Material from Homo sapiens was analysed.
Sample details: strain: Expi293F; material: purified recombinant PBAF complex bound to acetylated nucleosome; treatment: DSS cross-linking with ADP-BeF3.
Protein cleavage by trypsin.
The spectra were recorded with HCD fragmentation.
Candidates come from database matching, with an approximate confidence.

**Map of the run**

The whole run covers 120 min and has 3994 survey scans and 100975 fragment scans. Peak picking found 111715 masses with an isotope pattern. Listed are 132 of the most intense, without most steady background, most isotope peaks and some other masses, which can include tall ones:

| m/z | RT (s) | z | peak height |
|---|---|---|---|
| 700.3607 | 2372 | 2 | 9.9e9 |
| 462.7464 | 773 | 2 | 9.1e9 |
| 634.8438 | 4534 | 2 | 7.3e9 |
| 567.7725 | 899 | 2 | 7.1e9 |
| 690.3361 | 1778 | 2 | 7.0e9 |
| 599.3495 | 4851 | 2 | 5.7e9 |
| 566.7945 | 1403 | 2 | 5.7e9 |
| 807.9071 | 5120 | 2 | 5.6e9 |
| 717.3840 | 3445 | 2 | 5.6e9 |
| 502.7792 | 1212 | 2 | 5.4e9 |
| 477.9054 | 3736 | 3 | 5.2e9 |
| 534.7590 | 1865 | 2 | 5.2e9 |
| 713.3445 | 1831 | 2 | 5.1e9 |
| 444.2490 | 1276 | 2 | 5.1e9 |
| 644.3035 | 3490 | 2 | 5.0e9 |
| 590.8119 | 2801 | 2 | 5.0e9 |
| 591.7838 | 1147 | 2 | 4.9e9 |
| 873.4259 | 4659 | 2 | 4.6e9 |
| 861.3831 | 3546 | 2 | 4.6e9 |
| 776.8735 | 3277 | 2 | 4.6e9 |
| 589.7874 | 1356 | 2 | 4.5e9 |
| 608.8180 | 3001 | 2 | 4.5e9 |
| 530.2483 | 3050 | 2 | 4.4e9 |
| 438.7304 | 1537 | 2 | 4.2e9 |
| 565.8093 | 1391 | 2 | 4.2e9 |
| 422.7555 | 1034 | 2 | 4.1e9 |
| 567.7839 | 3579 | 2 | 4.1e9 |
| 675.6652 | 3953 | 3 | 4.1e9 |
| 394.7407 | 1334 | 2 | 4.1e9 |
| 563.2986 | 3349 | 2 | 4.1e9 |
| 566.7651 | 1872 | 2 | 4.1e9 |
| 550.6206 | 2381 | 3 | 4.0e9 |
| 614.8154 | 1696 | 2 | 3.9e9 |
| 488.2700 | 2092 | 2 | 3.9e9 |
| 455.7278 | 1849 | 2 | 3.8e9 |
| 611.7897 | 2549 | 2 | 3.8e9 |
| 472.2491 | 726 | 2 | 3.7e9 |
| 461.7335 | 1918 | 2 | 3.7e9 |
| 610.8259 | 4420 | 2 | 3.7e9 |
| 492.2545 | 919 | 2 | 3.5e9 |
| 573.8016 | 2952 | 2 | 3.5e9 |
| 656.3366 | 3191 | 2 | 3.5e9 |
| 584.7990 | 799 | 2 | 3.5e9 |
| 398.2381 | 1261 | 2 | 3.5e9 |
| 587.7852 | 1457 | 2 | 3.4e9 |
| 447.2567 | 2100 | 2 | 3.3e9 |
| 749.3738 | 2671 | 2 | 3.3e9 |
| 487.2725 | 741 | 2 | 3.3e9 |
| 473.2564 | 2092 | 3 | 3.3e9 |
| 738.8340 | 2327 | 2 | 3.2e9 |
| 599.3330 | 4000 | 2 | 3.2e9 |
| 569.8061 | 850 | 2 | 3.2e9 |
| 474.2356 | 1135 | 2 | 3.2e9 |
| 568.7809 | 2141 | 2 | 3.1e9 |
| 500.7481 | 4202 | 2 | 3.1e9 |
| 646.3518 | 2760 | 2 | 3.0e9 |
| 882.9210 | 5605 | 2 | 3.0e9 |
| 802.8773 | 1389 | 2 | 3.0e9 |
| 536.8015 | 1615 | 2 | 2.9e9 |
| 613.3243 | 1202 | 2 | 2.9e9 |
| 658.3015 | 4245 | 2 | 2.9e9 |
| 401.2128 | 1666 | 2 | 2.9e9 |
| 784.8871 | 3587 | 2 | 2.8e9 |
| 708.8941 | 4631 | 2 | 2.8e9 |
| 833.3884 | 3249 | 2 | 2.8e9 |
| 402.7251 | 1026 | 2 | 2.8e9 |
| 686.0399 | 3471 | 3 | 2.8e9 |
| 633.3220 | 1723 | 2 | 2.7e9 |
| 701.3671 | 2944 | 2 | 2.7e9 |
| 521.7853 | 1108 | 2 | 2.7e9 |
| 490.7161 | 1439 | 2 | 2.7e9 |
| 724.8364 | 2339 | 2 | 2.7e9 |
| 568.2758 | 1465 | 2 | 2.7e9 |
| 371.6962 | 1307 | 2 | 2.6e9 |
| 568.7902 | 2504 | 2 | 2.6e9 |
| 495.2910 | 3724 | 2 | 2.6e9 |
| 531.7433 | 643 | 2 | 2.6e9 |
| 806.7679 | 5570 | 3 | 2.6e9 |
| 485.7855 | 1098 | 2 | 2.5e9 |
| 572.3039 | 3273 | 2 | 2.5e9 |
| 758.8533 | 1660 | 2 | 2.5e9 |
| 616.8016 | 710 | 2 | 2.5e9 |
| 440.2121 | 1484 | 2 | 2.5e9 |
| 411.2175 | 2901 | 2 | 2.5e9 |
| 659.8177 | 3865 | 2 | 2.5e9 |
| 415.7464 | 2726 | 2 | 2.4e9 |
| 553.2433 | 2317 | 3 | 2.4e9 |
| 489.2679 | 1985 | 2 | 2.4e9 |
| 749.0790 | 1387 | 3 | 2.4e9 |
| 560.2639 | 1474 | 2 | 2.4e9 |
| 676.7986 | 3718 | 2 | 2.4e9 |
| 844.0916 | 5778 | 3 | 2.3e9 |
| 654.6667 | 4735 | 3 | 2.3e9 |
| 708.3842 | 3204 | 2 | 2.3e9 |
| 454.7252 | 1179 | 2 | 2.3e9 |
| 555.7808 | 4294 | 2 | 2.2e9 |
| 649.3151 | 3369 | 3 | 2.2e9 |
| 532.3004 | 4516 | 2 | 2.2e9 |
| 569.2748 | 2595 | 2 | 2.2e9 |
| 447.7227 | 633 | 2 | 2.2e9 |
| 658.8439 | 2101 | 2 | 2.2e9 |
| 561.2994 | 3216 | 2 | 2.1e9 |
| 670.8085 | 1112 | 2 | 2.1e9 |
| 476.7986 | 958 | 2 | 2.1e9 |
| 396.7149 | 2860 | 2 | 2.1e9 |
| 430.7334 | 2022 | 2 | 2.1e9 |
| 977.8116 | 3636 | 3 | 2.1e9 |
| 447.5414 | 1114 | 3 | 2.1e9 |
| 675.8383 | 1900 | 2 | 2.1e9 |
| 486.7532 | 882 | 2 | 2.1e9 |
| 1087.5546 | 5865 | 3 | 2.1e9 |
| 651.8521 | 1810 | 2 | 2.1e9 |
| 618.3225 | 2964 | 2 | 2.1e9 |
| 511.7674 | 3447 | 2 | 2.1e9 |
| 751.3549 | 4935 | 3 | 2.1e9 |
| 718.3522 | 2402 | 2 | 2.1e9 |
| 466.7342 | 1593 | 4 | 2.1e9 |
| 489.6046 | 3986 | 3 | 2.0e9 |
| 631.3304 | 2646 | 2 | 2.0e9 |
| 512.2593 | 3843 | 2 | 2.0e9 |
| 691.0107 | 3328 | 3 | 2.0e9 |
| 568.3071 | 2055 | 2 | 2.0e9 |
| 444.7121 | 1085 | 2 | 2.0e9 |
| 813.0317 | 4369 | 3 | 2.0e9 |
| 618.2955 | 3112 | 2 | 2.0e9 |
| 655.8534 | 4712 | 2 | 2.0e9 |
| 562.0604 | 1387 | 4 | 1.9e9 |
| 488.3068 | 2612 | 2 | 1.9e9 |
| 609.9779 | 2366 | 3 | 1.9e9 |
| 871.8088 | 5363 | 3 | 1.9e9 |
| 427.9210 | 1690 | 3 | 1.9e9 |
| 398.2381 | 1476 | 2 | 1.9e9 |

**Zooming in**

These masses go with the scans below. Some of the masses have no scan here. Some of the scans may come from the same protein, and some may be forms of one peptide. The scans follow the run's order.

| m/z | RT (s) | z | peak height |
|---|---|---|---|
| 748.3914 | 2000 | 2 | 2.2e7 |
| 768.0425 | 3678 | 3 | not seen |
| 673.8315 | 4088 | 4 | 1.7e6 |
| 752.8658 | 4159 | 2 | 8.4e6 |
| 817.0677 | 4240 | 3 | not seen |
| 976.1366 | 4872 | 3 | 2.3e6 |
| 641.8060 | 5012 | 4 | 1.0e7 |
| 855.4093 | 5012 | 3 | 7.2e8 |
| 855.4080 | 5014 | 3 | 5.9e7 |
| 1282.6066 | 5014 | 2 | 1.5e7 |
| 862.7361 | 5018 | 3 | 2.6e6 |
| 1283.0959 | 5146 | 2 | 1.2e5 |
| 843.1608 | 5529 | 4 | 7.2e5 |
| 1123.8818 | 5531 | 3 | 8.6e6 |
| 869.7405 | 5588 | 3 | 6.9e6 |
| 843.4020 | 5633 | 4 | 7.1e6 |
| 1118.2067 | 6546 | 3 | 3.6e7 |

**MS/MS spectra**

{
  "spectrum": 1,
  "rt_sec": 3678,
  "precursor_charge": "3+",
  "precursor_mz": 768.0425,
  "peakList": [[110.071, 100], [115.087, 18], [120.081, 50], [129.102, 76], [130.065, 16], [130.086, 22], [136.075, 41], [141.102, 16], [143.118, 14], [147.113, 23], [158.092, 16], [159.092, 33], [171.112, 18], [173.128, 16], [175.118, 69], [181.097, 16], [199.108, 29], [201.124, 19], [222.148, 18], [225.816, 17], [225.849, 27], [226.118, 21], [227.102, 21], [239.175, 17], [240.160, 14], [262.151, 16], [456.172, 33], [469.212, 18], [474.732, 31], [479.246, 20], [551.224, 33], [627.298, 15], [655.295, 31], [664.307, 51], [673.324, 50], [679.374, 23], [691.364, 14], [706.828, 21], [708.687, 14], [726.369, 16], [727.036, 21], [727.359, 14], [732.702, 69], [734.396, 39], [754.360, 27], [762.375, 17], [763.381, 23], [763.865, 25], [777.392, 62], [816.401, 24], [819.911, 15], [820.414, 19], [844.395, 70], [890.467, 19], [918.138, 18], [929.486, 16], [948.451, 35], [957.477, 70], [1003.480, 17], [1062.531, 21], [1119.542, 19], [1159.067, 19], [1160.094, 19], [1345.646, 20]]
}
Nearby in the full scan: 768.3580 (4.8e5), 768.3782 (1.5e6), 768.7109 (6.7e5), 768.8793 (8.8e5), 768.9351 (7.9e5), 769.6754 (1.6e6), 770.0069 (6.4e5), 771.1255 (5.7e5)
Ranked matches:
* LSC[Carbamidomethyl]RPTEIPENDILLC[Carbamidomethyl]ESR | firm, 99%
Fragment ions:
ion	m/z
y1-NH3+	158.09
a2+	173.13
y1+	175.12
b2+	201.12
y2+	262.15
int PEND	456.17
b8++	479.25
y4+	551.22
y5+	664.31
y11++	673.32
b12++	706.83
b13-H2O++	754.36
precursor-NH3+++	762.38
y6+	777.39
a7+	816.40
b14++	819.91
b14++ isotope	820.41
b7+	844.40
y7+	890.47
a8+	929.49
b8+	957.48
y9+	1119.54
y11+	1345.65

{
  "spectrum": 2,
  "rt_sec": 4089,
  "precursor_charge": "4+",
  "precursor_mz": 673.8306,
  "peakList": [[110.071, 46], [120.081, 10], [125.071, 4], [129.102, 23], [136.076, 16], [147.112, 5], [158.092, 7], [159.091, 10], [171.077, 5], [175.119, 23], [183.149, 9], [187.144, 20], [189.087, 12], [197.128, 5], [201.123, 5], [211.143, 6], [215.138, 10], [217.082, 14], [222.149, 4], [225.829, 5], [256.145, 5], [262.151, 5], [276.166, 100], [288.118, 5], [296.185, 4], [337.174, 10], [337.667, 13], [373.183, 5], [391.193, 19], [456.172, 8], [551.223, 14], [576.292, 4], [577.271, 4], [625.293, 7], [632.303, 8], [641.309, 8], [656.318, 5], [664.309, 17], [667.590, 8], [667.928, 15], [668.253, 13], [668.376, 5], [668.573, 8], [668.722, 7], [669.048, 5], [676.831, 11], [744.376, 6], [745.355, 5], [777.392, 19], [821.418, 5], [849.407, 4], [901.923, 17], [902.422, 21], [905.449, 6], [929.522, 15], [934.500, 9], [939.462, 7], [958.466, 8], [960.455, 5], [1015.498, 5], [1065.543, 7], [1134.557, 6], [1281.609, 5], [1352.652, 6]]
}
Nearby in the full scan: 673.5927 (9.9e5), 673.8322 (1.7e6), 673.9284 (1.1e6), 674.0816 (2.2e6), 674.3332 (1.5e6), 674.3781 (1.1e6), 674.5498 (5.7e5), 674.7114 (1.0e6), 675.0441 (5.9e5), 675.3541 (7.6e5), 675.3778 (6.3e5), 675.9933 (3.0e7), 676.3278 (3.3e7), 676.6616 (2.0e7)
Compared with scan 1, this peptide measures about 390.19 Da heavier. Recurring here: scan 1's y1+, y2+, y4+, y5+ and y6+. Shifted by that mass, divided by the ion's charge: scan 1's b12++ to 901.92 (b15++ here).
Ranked matches:
* KDFLSC[Carbamidomethyl]RPTEIPENDILLC[Carbamidomethyl]ESR | good, 90%
Fragment ions:
ion	m/z
F immonium	120.08
y1-NH3+	158.09
y1+	175.12
y2+	262.15
b3-H2O+	373.18
b3+	391.19
int PEND	456.17
y4+	551.22
y5+	664.31
y6+	777.39
b15++	901.92
b15++ isotope	902.42
b16++	958.47

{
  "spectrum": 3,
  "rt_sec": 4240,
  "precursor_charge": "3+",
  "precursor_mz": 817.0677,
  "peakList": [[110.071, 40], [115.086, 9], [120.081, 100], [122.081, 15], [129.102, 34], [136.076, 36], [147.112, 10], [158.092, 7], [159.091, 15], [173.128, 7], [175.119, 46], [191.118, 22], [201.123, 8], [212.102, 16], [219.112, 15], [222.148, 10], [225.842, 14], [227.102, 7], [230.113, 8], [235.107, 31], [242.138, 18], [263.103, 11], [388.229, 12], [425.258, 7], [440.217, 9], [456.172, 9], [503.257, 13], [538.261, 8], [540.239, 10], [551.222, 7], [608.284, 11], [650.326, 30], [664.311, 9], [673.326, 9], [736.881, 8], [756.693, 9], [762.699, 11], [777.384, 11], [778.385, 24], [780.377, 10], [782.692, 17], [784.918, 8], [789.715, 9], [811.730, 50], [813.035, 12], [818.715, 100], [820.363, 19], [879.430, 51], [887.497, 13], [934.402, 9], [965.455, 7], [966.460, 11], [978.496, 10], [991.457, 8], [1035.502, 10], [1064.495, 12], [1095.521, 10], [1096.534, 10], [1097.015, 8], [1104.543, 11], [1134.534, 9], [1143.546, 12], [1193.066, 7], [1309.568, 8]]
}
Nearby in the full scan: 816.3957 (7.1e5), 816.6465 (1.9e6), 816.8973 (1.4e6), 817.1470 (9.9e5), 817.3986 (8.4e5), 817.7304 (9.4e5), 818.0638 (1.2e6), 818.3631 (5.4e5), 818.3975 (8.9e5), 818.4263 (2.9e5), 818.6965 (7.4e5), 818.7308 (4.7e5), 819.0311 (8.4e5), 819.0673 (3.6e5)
Against scan 1, the neutral mass is about 147.08 Da heavier. The peaks in common include that scan's y1+, y4+, y6+ and y11++. Shifted by that mass, divided by the ion's charge: scan 1's b7+ to 991.46 (b8+ here), b8+ to 1104.54 (b9+ here), b12++ to 780.38 (b13++ here).
Ranked matches:
* FLSC[Carbamidomethyl]RPTEIPENDILLC[Carbamidomethyl]ESR | tentative, 50%
Fragment ions:
ion	m/z
F immonium	120.08
y1-NH3+	158.09
y1+	175.12
int PEND	456.17
y8++	503.26
y4+	551.22
b5+	664.31
y11++	673.33
y6+	777.38
b13++	780.38
b8+	991.46
b9+	1104.54

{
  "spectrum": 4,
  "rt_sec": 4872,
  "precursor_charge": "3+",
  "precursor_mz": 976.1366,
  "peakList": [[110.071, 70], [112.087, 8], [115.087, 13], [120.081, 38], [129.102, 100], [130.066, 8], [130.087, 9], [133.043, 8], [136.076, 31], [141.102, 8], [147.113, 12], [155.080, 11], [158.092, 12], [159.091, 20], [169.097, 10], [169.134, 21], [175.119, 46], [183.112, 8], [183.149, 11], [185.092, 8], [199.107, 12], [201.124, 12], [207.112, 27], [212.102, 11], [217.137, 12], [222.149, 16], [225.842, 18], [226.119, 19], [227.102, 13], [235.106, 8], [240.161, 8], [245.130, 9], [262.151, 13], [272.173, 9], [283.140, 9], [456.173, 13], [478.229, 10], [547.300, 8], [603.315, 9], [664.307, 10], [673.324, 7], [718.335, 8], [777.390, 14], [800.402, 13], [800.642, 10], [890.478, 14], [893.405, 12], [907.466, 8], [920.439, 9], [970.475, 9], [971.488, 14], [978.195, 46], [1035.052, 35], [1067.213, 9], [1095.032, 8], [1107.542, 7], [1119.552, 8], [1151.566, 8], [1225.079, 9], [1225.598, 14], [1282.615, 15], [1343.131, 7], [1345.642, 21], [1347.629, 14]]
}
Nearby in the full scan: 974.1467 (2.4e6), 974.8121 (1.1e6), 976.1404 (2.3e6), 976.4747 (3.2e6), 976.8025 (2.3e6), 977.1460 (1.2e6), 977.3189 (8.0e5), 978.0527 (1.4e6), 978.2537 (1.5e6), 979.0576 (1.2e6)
Compared with scan 2, this peptide measures about 234.09 Da heavier. Shared peaks include scan 2's y1+, y2+, y5+ and y6+.
Ranked matches:
* SFKDFLSC[Carbamidomethyl]RPTEIPENDILLC[Carbamidomethyl]ESR | firm, 99%
Fragment ions:
ion	m/z
R-NH3 immonium	112.09
F immonium	120.08
C(cam) immonium	133.04
y1-NH3+	158.09
y1+	175.12
a2+	207.11
b2+	235.11
y2+	262.15
int PEND	456.17
b4+	478.23
y5+	664.31
y11++	673.32
y6+	777.39
y7+	890.48
precursor-NH3+++	970.48
y16++	971.49
y18++	1095.03
y9+	1119.55
y19++	1151.57
y20++	1225.08
y21++	1282.62
y11+	1345.64

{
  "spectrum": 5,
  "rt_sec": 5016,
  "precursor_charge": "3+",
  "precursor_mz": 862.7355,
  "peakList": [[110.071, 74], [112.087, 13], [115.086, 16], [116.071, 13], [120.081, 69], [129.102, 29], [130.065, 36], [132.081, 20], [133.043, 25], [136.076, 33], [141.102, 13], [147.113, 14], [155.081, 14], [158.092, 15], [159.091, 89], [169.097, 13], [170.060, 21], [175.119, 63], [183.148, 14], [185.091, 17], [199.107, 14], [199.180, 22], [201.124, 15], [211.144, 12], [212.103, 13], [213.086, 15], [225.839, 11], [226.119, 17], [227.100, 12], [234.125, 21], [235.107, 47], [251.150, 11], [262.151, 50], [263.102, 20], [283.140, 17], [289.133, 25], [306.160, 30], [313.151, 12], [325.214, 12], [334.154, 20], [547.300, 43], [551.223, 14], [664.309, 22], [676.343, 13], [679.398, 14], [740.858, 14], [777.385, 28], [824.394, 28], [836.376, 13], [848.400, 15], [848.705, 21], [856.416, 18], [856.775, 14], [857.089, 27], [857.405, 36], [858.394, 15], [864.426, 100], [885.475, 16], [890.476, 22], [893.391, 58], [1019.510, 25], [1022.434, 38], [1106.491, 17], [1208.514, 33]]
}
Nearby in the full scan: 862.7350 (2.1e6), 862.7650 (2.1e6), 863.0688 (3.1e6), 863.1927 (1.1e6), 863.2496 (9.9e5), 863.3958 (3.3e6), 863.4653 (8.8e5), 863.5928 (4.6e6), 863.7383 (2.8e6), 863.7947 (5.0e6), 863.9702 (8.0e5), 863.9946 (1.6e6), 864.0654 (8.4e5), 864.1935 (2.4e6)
Ranked matches:
* DFLSC[Carbamidomethyl]RPTEIPENDILLC[Carbamidomethyl]ESR, carrying a sodium ion in place of a proton (+21.982 Da) at an undetermined site | tentative, 40%
Fragment ions:
ion	m/z
R-NH3 immonium	112.09
F immonium	120.08
C(cam) immonium	133.04
y1-NH3+	158.09
y1+	175.12
a2+	235.11
y2+	262.15
b2+	263.10
y4+	551.22
y5+	664.31
y12++	740.86
y6+	777.39
y20+++	824.39
b7-H2O+	858.39
y7+	890.48
b9+	1106.49

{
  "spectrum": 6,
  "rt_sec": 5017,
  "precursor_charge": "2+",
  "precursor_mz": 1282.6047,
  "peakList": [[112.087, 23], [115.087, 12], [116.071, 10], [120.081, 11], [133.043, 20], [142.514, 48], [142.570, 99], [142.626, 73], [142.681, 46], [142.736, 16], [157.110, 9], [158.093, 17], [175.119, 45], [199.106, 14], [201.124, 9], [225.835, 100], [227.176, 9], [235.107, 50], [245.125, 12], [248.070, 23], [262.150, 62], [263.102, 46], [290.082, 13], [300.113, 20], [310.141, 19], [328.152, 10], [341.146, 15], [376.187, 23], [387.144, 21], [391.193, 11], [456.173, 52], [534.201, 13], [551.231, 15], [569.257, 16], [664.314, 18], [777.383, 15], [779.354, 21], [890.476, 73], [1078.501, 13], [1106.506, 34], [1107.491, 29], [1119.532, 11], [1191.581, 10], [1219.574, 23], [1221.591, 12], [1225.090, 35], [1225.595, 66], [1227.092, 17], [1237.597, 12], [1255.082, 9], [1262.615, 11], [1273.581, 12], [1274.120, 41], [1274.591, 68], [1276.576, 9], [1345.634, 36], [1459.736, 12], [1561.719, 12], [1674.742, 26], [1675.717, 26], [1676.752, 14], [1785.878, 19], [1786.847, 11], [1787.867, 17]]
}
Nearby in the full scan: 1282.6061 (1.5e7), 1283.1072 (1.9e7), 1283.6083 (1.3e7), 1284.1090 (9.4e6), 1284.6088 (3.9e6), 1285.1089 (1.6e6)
Relative to scan 2, the neutral mass is about 128.10 Da lighter. Shared peaks include that scan's y1+, y2+, y4+, y5+ and y6+. Moved by the same mass: scan 2's b3+ to 263.10 (b2+ here).
Ranked matches:
* DFLSC[Carbamidomethyl]RPTEIPENDILLC[Carbamidomethyl]ESR | firm, 99%
Fragment ions:
ion	m/z
R-NH3 immonium	112.09
F immonium	120.08
C(cam) immonium	133.04
y1-H2O+	157.11
y1-NH3+	158.09
y1+	175.12
int PT	199.11
int LS	201.12
int IL	227.18
a2+	235.11
y2-NH3+	245.13
int SC[Carbamidomethyl]	248.07
y2+	262.15
b2+	263.10
int C[Carbamidomethyl]E	290.08
int PTE-H2O	310.14
int PTE	328.15
int PEN	341.15
b3+	376.19
y3+	391.19
int PEND	456.17
y4-NH3+	534.20
y4+	551.23
int PENDI	569.26
y5+	664.31
y6+	777.38
b6+	779.35
y7+	890.48
b18-H2O++	1078.50
b9+	1106.51
y9+	1119.53
a10+	1191.58
b10+	1219.57
y20++	1225.09
y20++ isotope	1225.60
precursor-H2O++	1273.58
precursor-NH3++	1274.12
y11+	1345.63
b14+	1674.74
y15+	1785.88

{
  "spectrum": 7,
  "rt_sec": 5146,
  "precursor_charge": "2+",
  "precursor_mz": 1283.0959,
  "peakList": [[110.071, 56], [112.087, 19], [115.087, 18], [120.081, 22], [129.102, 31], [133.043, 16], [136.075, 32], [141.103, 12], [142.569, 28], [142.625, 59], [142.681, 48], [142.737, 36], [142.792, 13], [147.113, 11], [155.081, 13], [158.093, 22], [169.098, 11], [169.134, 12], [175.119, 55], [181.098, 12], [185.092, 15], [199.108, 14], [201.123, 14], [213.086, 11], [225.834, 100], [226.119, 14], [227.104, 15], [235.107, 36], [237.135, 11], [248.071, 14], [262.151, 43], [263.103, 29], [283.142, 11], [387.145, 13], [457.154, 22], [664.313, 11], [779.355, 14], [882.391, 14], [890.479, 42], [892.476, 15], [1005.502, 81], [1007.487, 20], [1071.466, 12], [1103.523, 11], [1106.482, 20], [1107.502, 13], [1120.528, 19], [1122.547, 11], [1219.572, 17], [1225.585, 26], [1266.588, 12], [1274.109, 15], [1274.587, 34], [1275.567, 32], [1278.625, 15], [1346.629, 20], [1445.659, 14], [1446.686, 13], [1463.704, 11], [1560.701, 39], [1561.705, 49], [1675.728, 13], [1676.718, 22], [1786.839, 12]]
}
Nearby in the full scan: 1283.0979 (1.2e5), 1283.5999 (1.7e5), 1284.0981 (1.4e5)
Relative to scan 6, this peptide measures about 0.98 Da heavier. The peaks in common include that scan's b2+, b6+, b9+, b10+, y1+, y2+, y5+ and y7+. Shifted by that mass, divided by the ion's charge: scan 6's b14+ to 1675.73, y9+ to 1120.53, y11+ to 1346.63, y15+ to 1786.84, y20++ to 1225.59.
Ranked matches:
* DFLSC[Carbamidomethyl]RPTEIPEN[Deamidated]DILLC[Carbamidomethyl]ESR | firm, 99%
Fragment ions:
ion	m/z
R-NH3 immonium	112.09
F immonium	120.08
C(cam) immonium	133.04
y1-NH3+	158.09
y1+	175.12
a2+	235.11
y2+	262.15
b2+	263.10
int PEN[Deamidated]D	457.15
y5+	664.31
b6+	779.36
y7+	890.48
y8+	1005.50
b9+	1106.48
y9+	1120.53
b10+	1219.57
y20++	1225.59
precursor-H2O++	1274.11
precursor-NH3++	1274.59
y11+	1346.63
b12+	1445.66
b13+	1560.70
b13+ isotope	1561.71
b14+	1675.73
b14+ isotope	1676.72
y15+	1786.84

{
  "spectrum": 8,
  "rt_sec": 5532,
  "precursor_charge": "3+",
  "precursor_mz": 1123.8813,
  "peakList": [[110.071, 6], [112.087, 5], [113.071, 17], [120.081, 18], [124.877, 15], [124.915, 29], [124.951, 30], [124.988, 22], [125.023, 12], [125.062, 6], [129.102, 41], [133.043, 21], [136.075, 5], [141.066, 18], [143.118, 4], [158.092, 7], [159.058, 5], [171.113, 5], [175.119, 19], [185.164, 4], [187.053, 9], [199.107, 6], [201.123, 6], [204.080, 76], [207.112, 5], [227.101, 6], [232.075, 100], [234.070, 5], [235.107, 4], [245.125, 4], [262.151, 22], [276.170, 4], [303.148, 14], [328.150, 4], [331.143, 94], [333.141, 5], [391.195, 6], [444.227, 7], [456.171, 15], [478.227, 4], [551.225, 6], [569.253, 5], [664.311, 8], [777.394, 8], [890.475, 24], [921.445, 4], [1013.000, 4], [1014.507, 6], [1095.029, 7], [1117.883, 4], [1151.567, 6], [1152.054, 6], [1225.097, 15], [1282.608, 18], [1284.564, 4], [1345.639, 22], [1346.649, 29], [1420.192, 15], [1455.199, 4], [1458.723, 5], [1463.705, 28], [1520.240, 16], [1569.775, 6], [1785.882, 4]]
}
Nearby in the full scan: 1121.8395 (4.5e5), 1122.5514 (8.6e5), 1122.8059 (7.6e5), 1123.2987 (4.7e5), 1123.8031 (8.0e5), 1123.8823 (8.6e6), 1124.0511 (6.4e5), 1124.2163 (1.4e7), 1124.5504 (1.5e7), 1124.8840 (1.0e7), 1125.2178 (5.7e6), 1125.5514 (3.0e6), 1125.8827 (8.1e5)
Compared with scan 4, the neutral mass is about 443.23 Da heavier. Recurring here: scan 4's y5+, y6+, y7+, y11+, y18++, y19++, y20++ and y21++. Shifted by that mass: that scan's b4+ to 921.45 (b8+ here).
Ranked matches:
* C[Carbamidomethyl]AVLSFKDFLSC[Carbamidomethyl]RPTEIPENDILLC[Carbamidomethyl]ESR | firm, 99%
Fragment ions:
ion	m/z
R-NH3 immonium	112.09
F immonium	120.08
a1+	133.04
int AV-CO	143.12
y1-NH3+	158.09
int AV	171.11
y1+	175.12
int PT	199.11
int LS	201.12
a2+	204.08
int SF-CO	207.11
int PE	227.10
b2+	232.08
int SF	235.11
y2-NH3+	245.13
y2+	262.15
int FK	276.17
a3+	303.15
int PTE	328.15
b3+	331.14
y3+	391.20
b4+	444.23
int PEND	456.17
int SFKD	478.23
y4+	551.23
int PENDI	569.25
y5+	664.31
y6+	777.39
y7+	890.48
b8+	921.45
b17++	1013.00
y18++	1095.03
precursor-H2O+++	1117.88
y19++	1151.57
y20++	1225.10
y21++	1282.61
y11+	1345.64
y22++	1346.65
y23++	1420.19
y24-NH3++	1455.20
y12+	1458.72
y24++	1463.71
y25++	1520.24
y26++	1569.78
y15+	1785.88

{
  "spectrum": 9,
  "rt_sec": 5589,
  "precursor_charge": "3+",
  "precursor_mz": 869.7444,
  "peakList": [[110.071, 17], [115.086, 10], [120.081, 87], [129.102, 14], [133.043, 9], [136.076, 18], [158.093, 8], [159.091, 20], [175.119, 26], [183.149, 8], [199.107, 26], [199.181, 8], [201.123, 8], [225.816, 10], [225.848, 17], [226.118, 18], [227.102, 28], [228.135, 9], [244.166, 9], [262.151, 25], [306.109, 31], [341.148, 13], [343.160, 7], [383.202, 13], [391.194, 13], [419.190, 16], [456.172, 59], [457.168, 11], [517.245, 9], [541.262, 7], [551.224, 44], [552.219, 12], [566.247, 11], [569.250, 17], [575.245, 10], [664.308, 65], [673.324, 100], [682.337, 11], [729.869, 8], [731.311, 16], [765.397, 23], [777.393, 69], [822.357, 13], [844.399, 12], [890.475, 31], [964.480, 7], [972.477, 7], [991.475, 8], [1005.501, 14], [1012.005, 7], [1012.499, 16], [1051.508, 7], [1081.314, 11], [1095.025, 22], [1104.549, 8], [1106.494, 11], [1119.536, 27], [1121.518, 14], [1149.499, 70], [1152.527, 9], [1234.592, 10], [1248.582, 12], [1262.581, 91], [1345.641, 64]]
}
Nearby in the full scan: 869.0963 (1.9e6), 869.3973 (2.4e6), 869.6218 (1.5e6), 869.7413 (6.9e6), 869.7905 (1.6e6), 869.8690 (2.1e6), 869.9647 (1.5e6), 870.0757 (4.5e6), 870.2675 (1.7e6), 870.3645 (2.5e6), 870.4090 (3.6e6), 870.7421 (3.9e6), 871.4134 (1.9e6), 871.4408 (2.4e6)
Compared with scan 6, the neutral mass is about 43.02 Da heavier. The peaks in common include that scan's y2+, y3+, y4+, y5+, y6+, y7+, y9+ and y11+. Shifted by that mass: that scan's b6+ to 822.36, b9+ to 1149.50, b10+ to 1262.58.
Ranked matches:
* [Carbamyl]-DFLSC[Carbamidomethyl]RPTEIPENDILLC[Carbamidomethyl]ESR | fair, 80%
Fragment ions:
ion	m/z
F immonium	120.08
C(cam) immonium	133.04
y1-NH3+	158.09
y1+	175.12
int PT	199.11
int LS	201.12
int PE	227.10
y2+	262.15
b2+	306.11
int PEN	341.15
int NDI	343.16
y3+	391.19
b3+	419.19
int PEND	456.17
y4+	551.22
b9-H2O++	566.25
y5+	664.31
y11++	673.32
int PENDIL	682.34
y12++	729.87
y6+	777.39
b6+	822.36
y7+	890.48
y8+	1005.50
y17++	1051.51
y18++	1095.03
y9+	1119.54
b9+	1149.50
a10+	1234.59
y10+	1248.58
b10+	1262.58
y11+	1345.64

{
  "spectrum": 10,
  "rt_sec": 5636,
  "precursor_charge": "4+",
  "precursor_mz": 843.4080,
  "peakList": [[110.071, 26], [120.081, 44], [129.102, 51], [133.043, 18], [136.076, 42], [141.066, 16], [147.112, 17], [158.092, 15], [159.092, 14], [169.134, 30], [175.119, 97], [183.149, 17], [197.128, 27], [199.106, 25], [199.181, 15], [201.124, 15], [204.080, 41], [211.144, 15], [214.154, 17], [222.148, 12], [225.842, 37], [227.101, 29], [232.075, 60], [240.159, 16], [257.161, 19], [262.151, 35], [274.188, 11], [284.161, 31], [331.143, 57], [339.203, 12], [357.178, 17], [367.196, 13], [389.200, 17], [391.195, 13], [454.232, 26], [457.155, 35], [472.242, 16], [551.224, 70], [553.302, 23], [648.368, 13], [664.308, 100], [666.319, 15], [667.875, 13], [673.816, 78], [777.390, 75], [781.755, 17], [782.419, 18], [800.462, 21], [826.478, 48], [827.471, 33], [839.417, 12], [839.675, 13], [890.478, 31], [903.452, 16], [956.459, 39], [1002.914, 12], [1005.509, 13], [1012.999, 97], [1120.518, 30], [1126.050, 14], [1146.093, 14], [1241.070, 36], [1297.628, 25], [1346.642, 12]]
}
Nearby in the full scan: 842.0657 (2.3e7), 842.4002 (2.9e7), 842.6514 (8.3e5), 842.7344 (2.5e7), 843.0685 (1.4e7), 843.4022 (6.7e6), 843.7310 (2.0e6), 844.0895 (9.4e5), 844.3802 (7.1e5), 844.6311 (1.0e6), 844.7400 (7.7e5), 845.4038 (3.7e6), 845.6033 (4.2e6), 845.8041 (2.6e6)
Relative to scan 8, this peptide measures about 0.98 Da heavier. Shared peaks include scan 8's b17++, y1+, y2+, y3+, y4+, y5+, y6+ and y7+.
Ranked matches:
* C[Carbamidomethyl]AVLSFKDFLSC[Carbamidomethyl]RPTEIPEN[Deamidated]DILLC[Carbamidomethyl]ESR | good, 90%
Fragment ions:
ion	m/z
F immonium	120.08
a1+	133.04
y1-NH3+	158.09
y1+	175.12
int IP-CO	183.15
int PT	199.11
int LS	201.12
a2+	204.08
int IP	211.14
int PE	227.10
b2+	232.08
y2+	262.15
b3+	331.14
y6++	389.20
y3+	391.20
int PEN[Deamidated]D	457.16
y4+	551.22
y5+	664.31
y11++	673.82
y6+	777.39
y7+	890.48
b16++	956.46
y8+	1005.51
b17++	1013.00
y9+	1120.52
b19++	1126.05
b21++	1241.07
b22++	1297.63

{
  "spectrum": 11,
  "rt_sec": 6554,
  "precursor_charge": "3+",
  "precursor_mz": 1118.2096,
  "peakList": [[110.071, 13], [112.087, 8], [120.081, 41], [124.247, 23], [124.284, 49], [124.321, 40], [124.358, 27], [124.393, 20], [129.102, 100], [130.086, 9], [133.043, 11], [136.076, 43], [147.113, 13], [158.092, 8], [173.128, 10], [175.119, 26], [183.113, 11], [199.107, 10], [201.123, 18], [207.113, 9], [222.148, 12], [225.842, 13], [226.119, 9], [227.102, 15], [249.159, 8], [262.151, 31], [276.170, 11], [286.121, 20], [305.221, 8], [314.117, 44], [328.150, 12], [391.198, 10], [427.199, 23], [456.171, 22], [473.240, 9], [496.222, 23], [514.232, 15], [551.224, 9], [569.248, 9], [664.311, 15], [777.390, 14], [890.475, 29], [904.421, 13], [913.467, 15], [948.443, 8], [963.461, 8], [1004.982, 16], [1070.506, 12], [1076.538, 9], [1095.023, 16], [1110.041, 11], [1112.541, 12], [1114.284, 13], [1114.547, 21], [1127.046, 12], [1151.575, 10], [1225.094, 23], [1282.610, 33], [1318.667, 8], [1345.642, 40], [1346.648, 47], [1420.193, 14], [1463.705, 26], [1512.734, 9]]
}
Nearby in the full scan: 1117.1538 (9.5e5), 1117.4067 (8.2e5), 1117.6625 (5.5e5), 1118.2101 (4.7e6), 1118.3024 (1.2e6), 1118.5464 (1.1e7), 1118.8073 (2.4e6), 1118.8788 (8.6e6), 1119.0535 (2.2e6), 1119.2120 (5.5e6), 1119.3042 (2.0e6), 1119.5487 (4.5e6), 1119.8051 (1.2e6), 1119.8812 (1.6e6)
Ranked matches:
* C[Pyro-carbamidomethyl]AVLSFKDFLSC[Carbamidomethyl]RPTEIPENDILLC[Carbamidomethyl]ESR | tentative, 40%
Fragment ions:
ion	m/z
R-NH3 immonium	112.09
F immonium	120.08
C(cam) immonium	133.04
y1-NH3+	158.09
int LS-CO	173.13
y1+	175.12
int LS-H2O	183.11
int PT	199.11
int LS	201.12
int PE	227.10
y2+	262.15
int FK	276.17
a3+	286.12
b3+	314.12
int PTE	328.15
y3+	391.20
b4+	427.20
int PEND	456.17
b5-H2O+	496.22
b5+	514.23
y4+	551.22
y5+	664.31
y6+	777.39
y7+	890.48
b8+	904.42
y18++	1095.02
precursor-NH3+++	1112.54
y20++	1225.09
y21++	1282.61
y11+	1345.64
y22++	1346.65
y23++	1420.19
y24++	1463.71

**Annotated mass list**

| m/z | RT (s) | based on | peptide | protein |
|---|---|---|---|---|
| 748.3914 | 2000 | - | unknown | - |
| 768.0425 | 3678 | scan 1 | LSC[Carbamidomethyl]RPTEIPENDILLC[Carbamidomethyl]ESR | PBRM1 |
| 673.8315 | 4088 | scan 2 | KDFLSC[Carbamidomethyl]RPTEIPENDILLC[Carbamidomethyl]ESR | PBRM1 |
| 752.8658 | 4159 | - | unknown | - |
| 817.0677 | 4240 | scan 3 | FLSC[Carbamidomethyl]RPTEIPENDILLC[Carbamidomethyl]ESR (uncertain) | PBRM1, if the peptide is right |
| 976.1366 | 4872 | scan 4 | SFKDFLSC[Carbamidomethyl]RPTEIPENDILLC[Carbamidomethyl]ESR | PBRM1 |
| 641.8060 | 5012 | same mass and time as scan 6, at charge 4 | DFLSC[Carbamidomethyl]RPTEIPENDILLC[Carbamidomethyl]ESR | PBRM1 |
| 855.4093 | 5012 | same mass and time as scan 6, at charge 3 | DFLSC[Carbamidomethyl]RPTEIPENDILLC[Carbamidomethyl]ESR | PBRM1 |
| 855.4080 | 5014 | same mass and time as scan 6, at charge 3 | DFLSC[Carbamidomethyl]RPTEIPENDILLC[Carbamidomethyl]ESR | PBRM1 |
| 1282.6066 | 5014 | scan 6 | DFLSC[Carbamidomethyl]RPTEIPENDILLC[Carbamidomethyl]ESR | PBRM1 |
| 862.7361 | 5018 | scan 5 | DFLSC[Carbamidomethyl]RPTEIPENDILLC[Carbamidomethyl]ESR with a sodium ion in place of a proton (+21.982 Da); the site is not settled (only a guess) | PBRM1, if the peptide is right |
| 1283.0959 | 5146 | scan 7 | DFLSC[Carbamidomethyl]RPTEIPEN[Deamidated]DILLC[Carbamidomethyl]ESR | PBRM1 |
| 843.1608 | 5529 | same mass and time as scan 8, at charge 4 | C[Carbamidomethyl]AVLSFKDFLSC[Carbamidomethyl]RPTEIPENDILLC[Carbamidomethyl]ESR | PBRM1 |
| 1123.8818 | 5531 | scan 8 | C[Carbamidomethyl]AVLSFKDFLSC[Carbamidomethyl]RPTEIPENDILLC[Carbamidomethyl]ESR | PBRM1 |
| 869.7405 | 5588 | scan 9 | [Carbamyl]-DFLSC[Carbamidomethyl]RPTEIPENDILLC[Carbamidomethyl]ESR (uncertain) | PBRM1, if the peptide is right |
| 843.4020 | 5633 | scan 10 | C[Carbamidomethyl]AVLSFKDFLSC[Carbamidomethyl]RPTEIPEN[Deamidated]DILLC[Carbamidomethyl]ESR | PBRM1 |
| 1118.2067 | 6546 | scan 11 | C[Pyro-carbamidomethyl]AVLSFKDFLSC[Carbamidomethyl]RPTEIPENDILLC[Carbamidomethyl]ESR (only a guess) | PBRM1, if the peptide is right |

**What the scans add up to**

- Scans 1, 2, 4, 6, 7, 8 and 10: 5 peptides of Protein polybromo-1 (PBRM1, Q86U86). These scans cover residues 1233-1260 of its 1689 residues. Scans 3, 5, 9 and 11 may belong here too.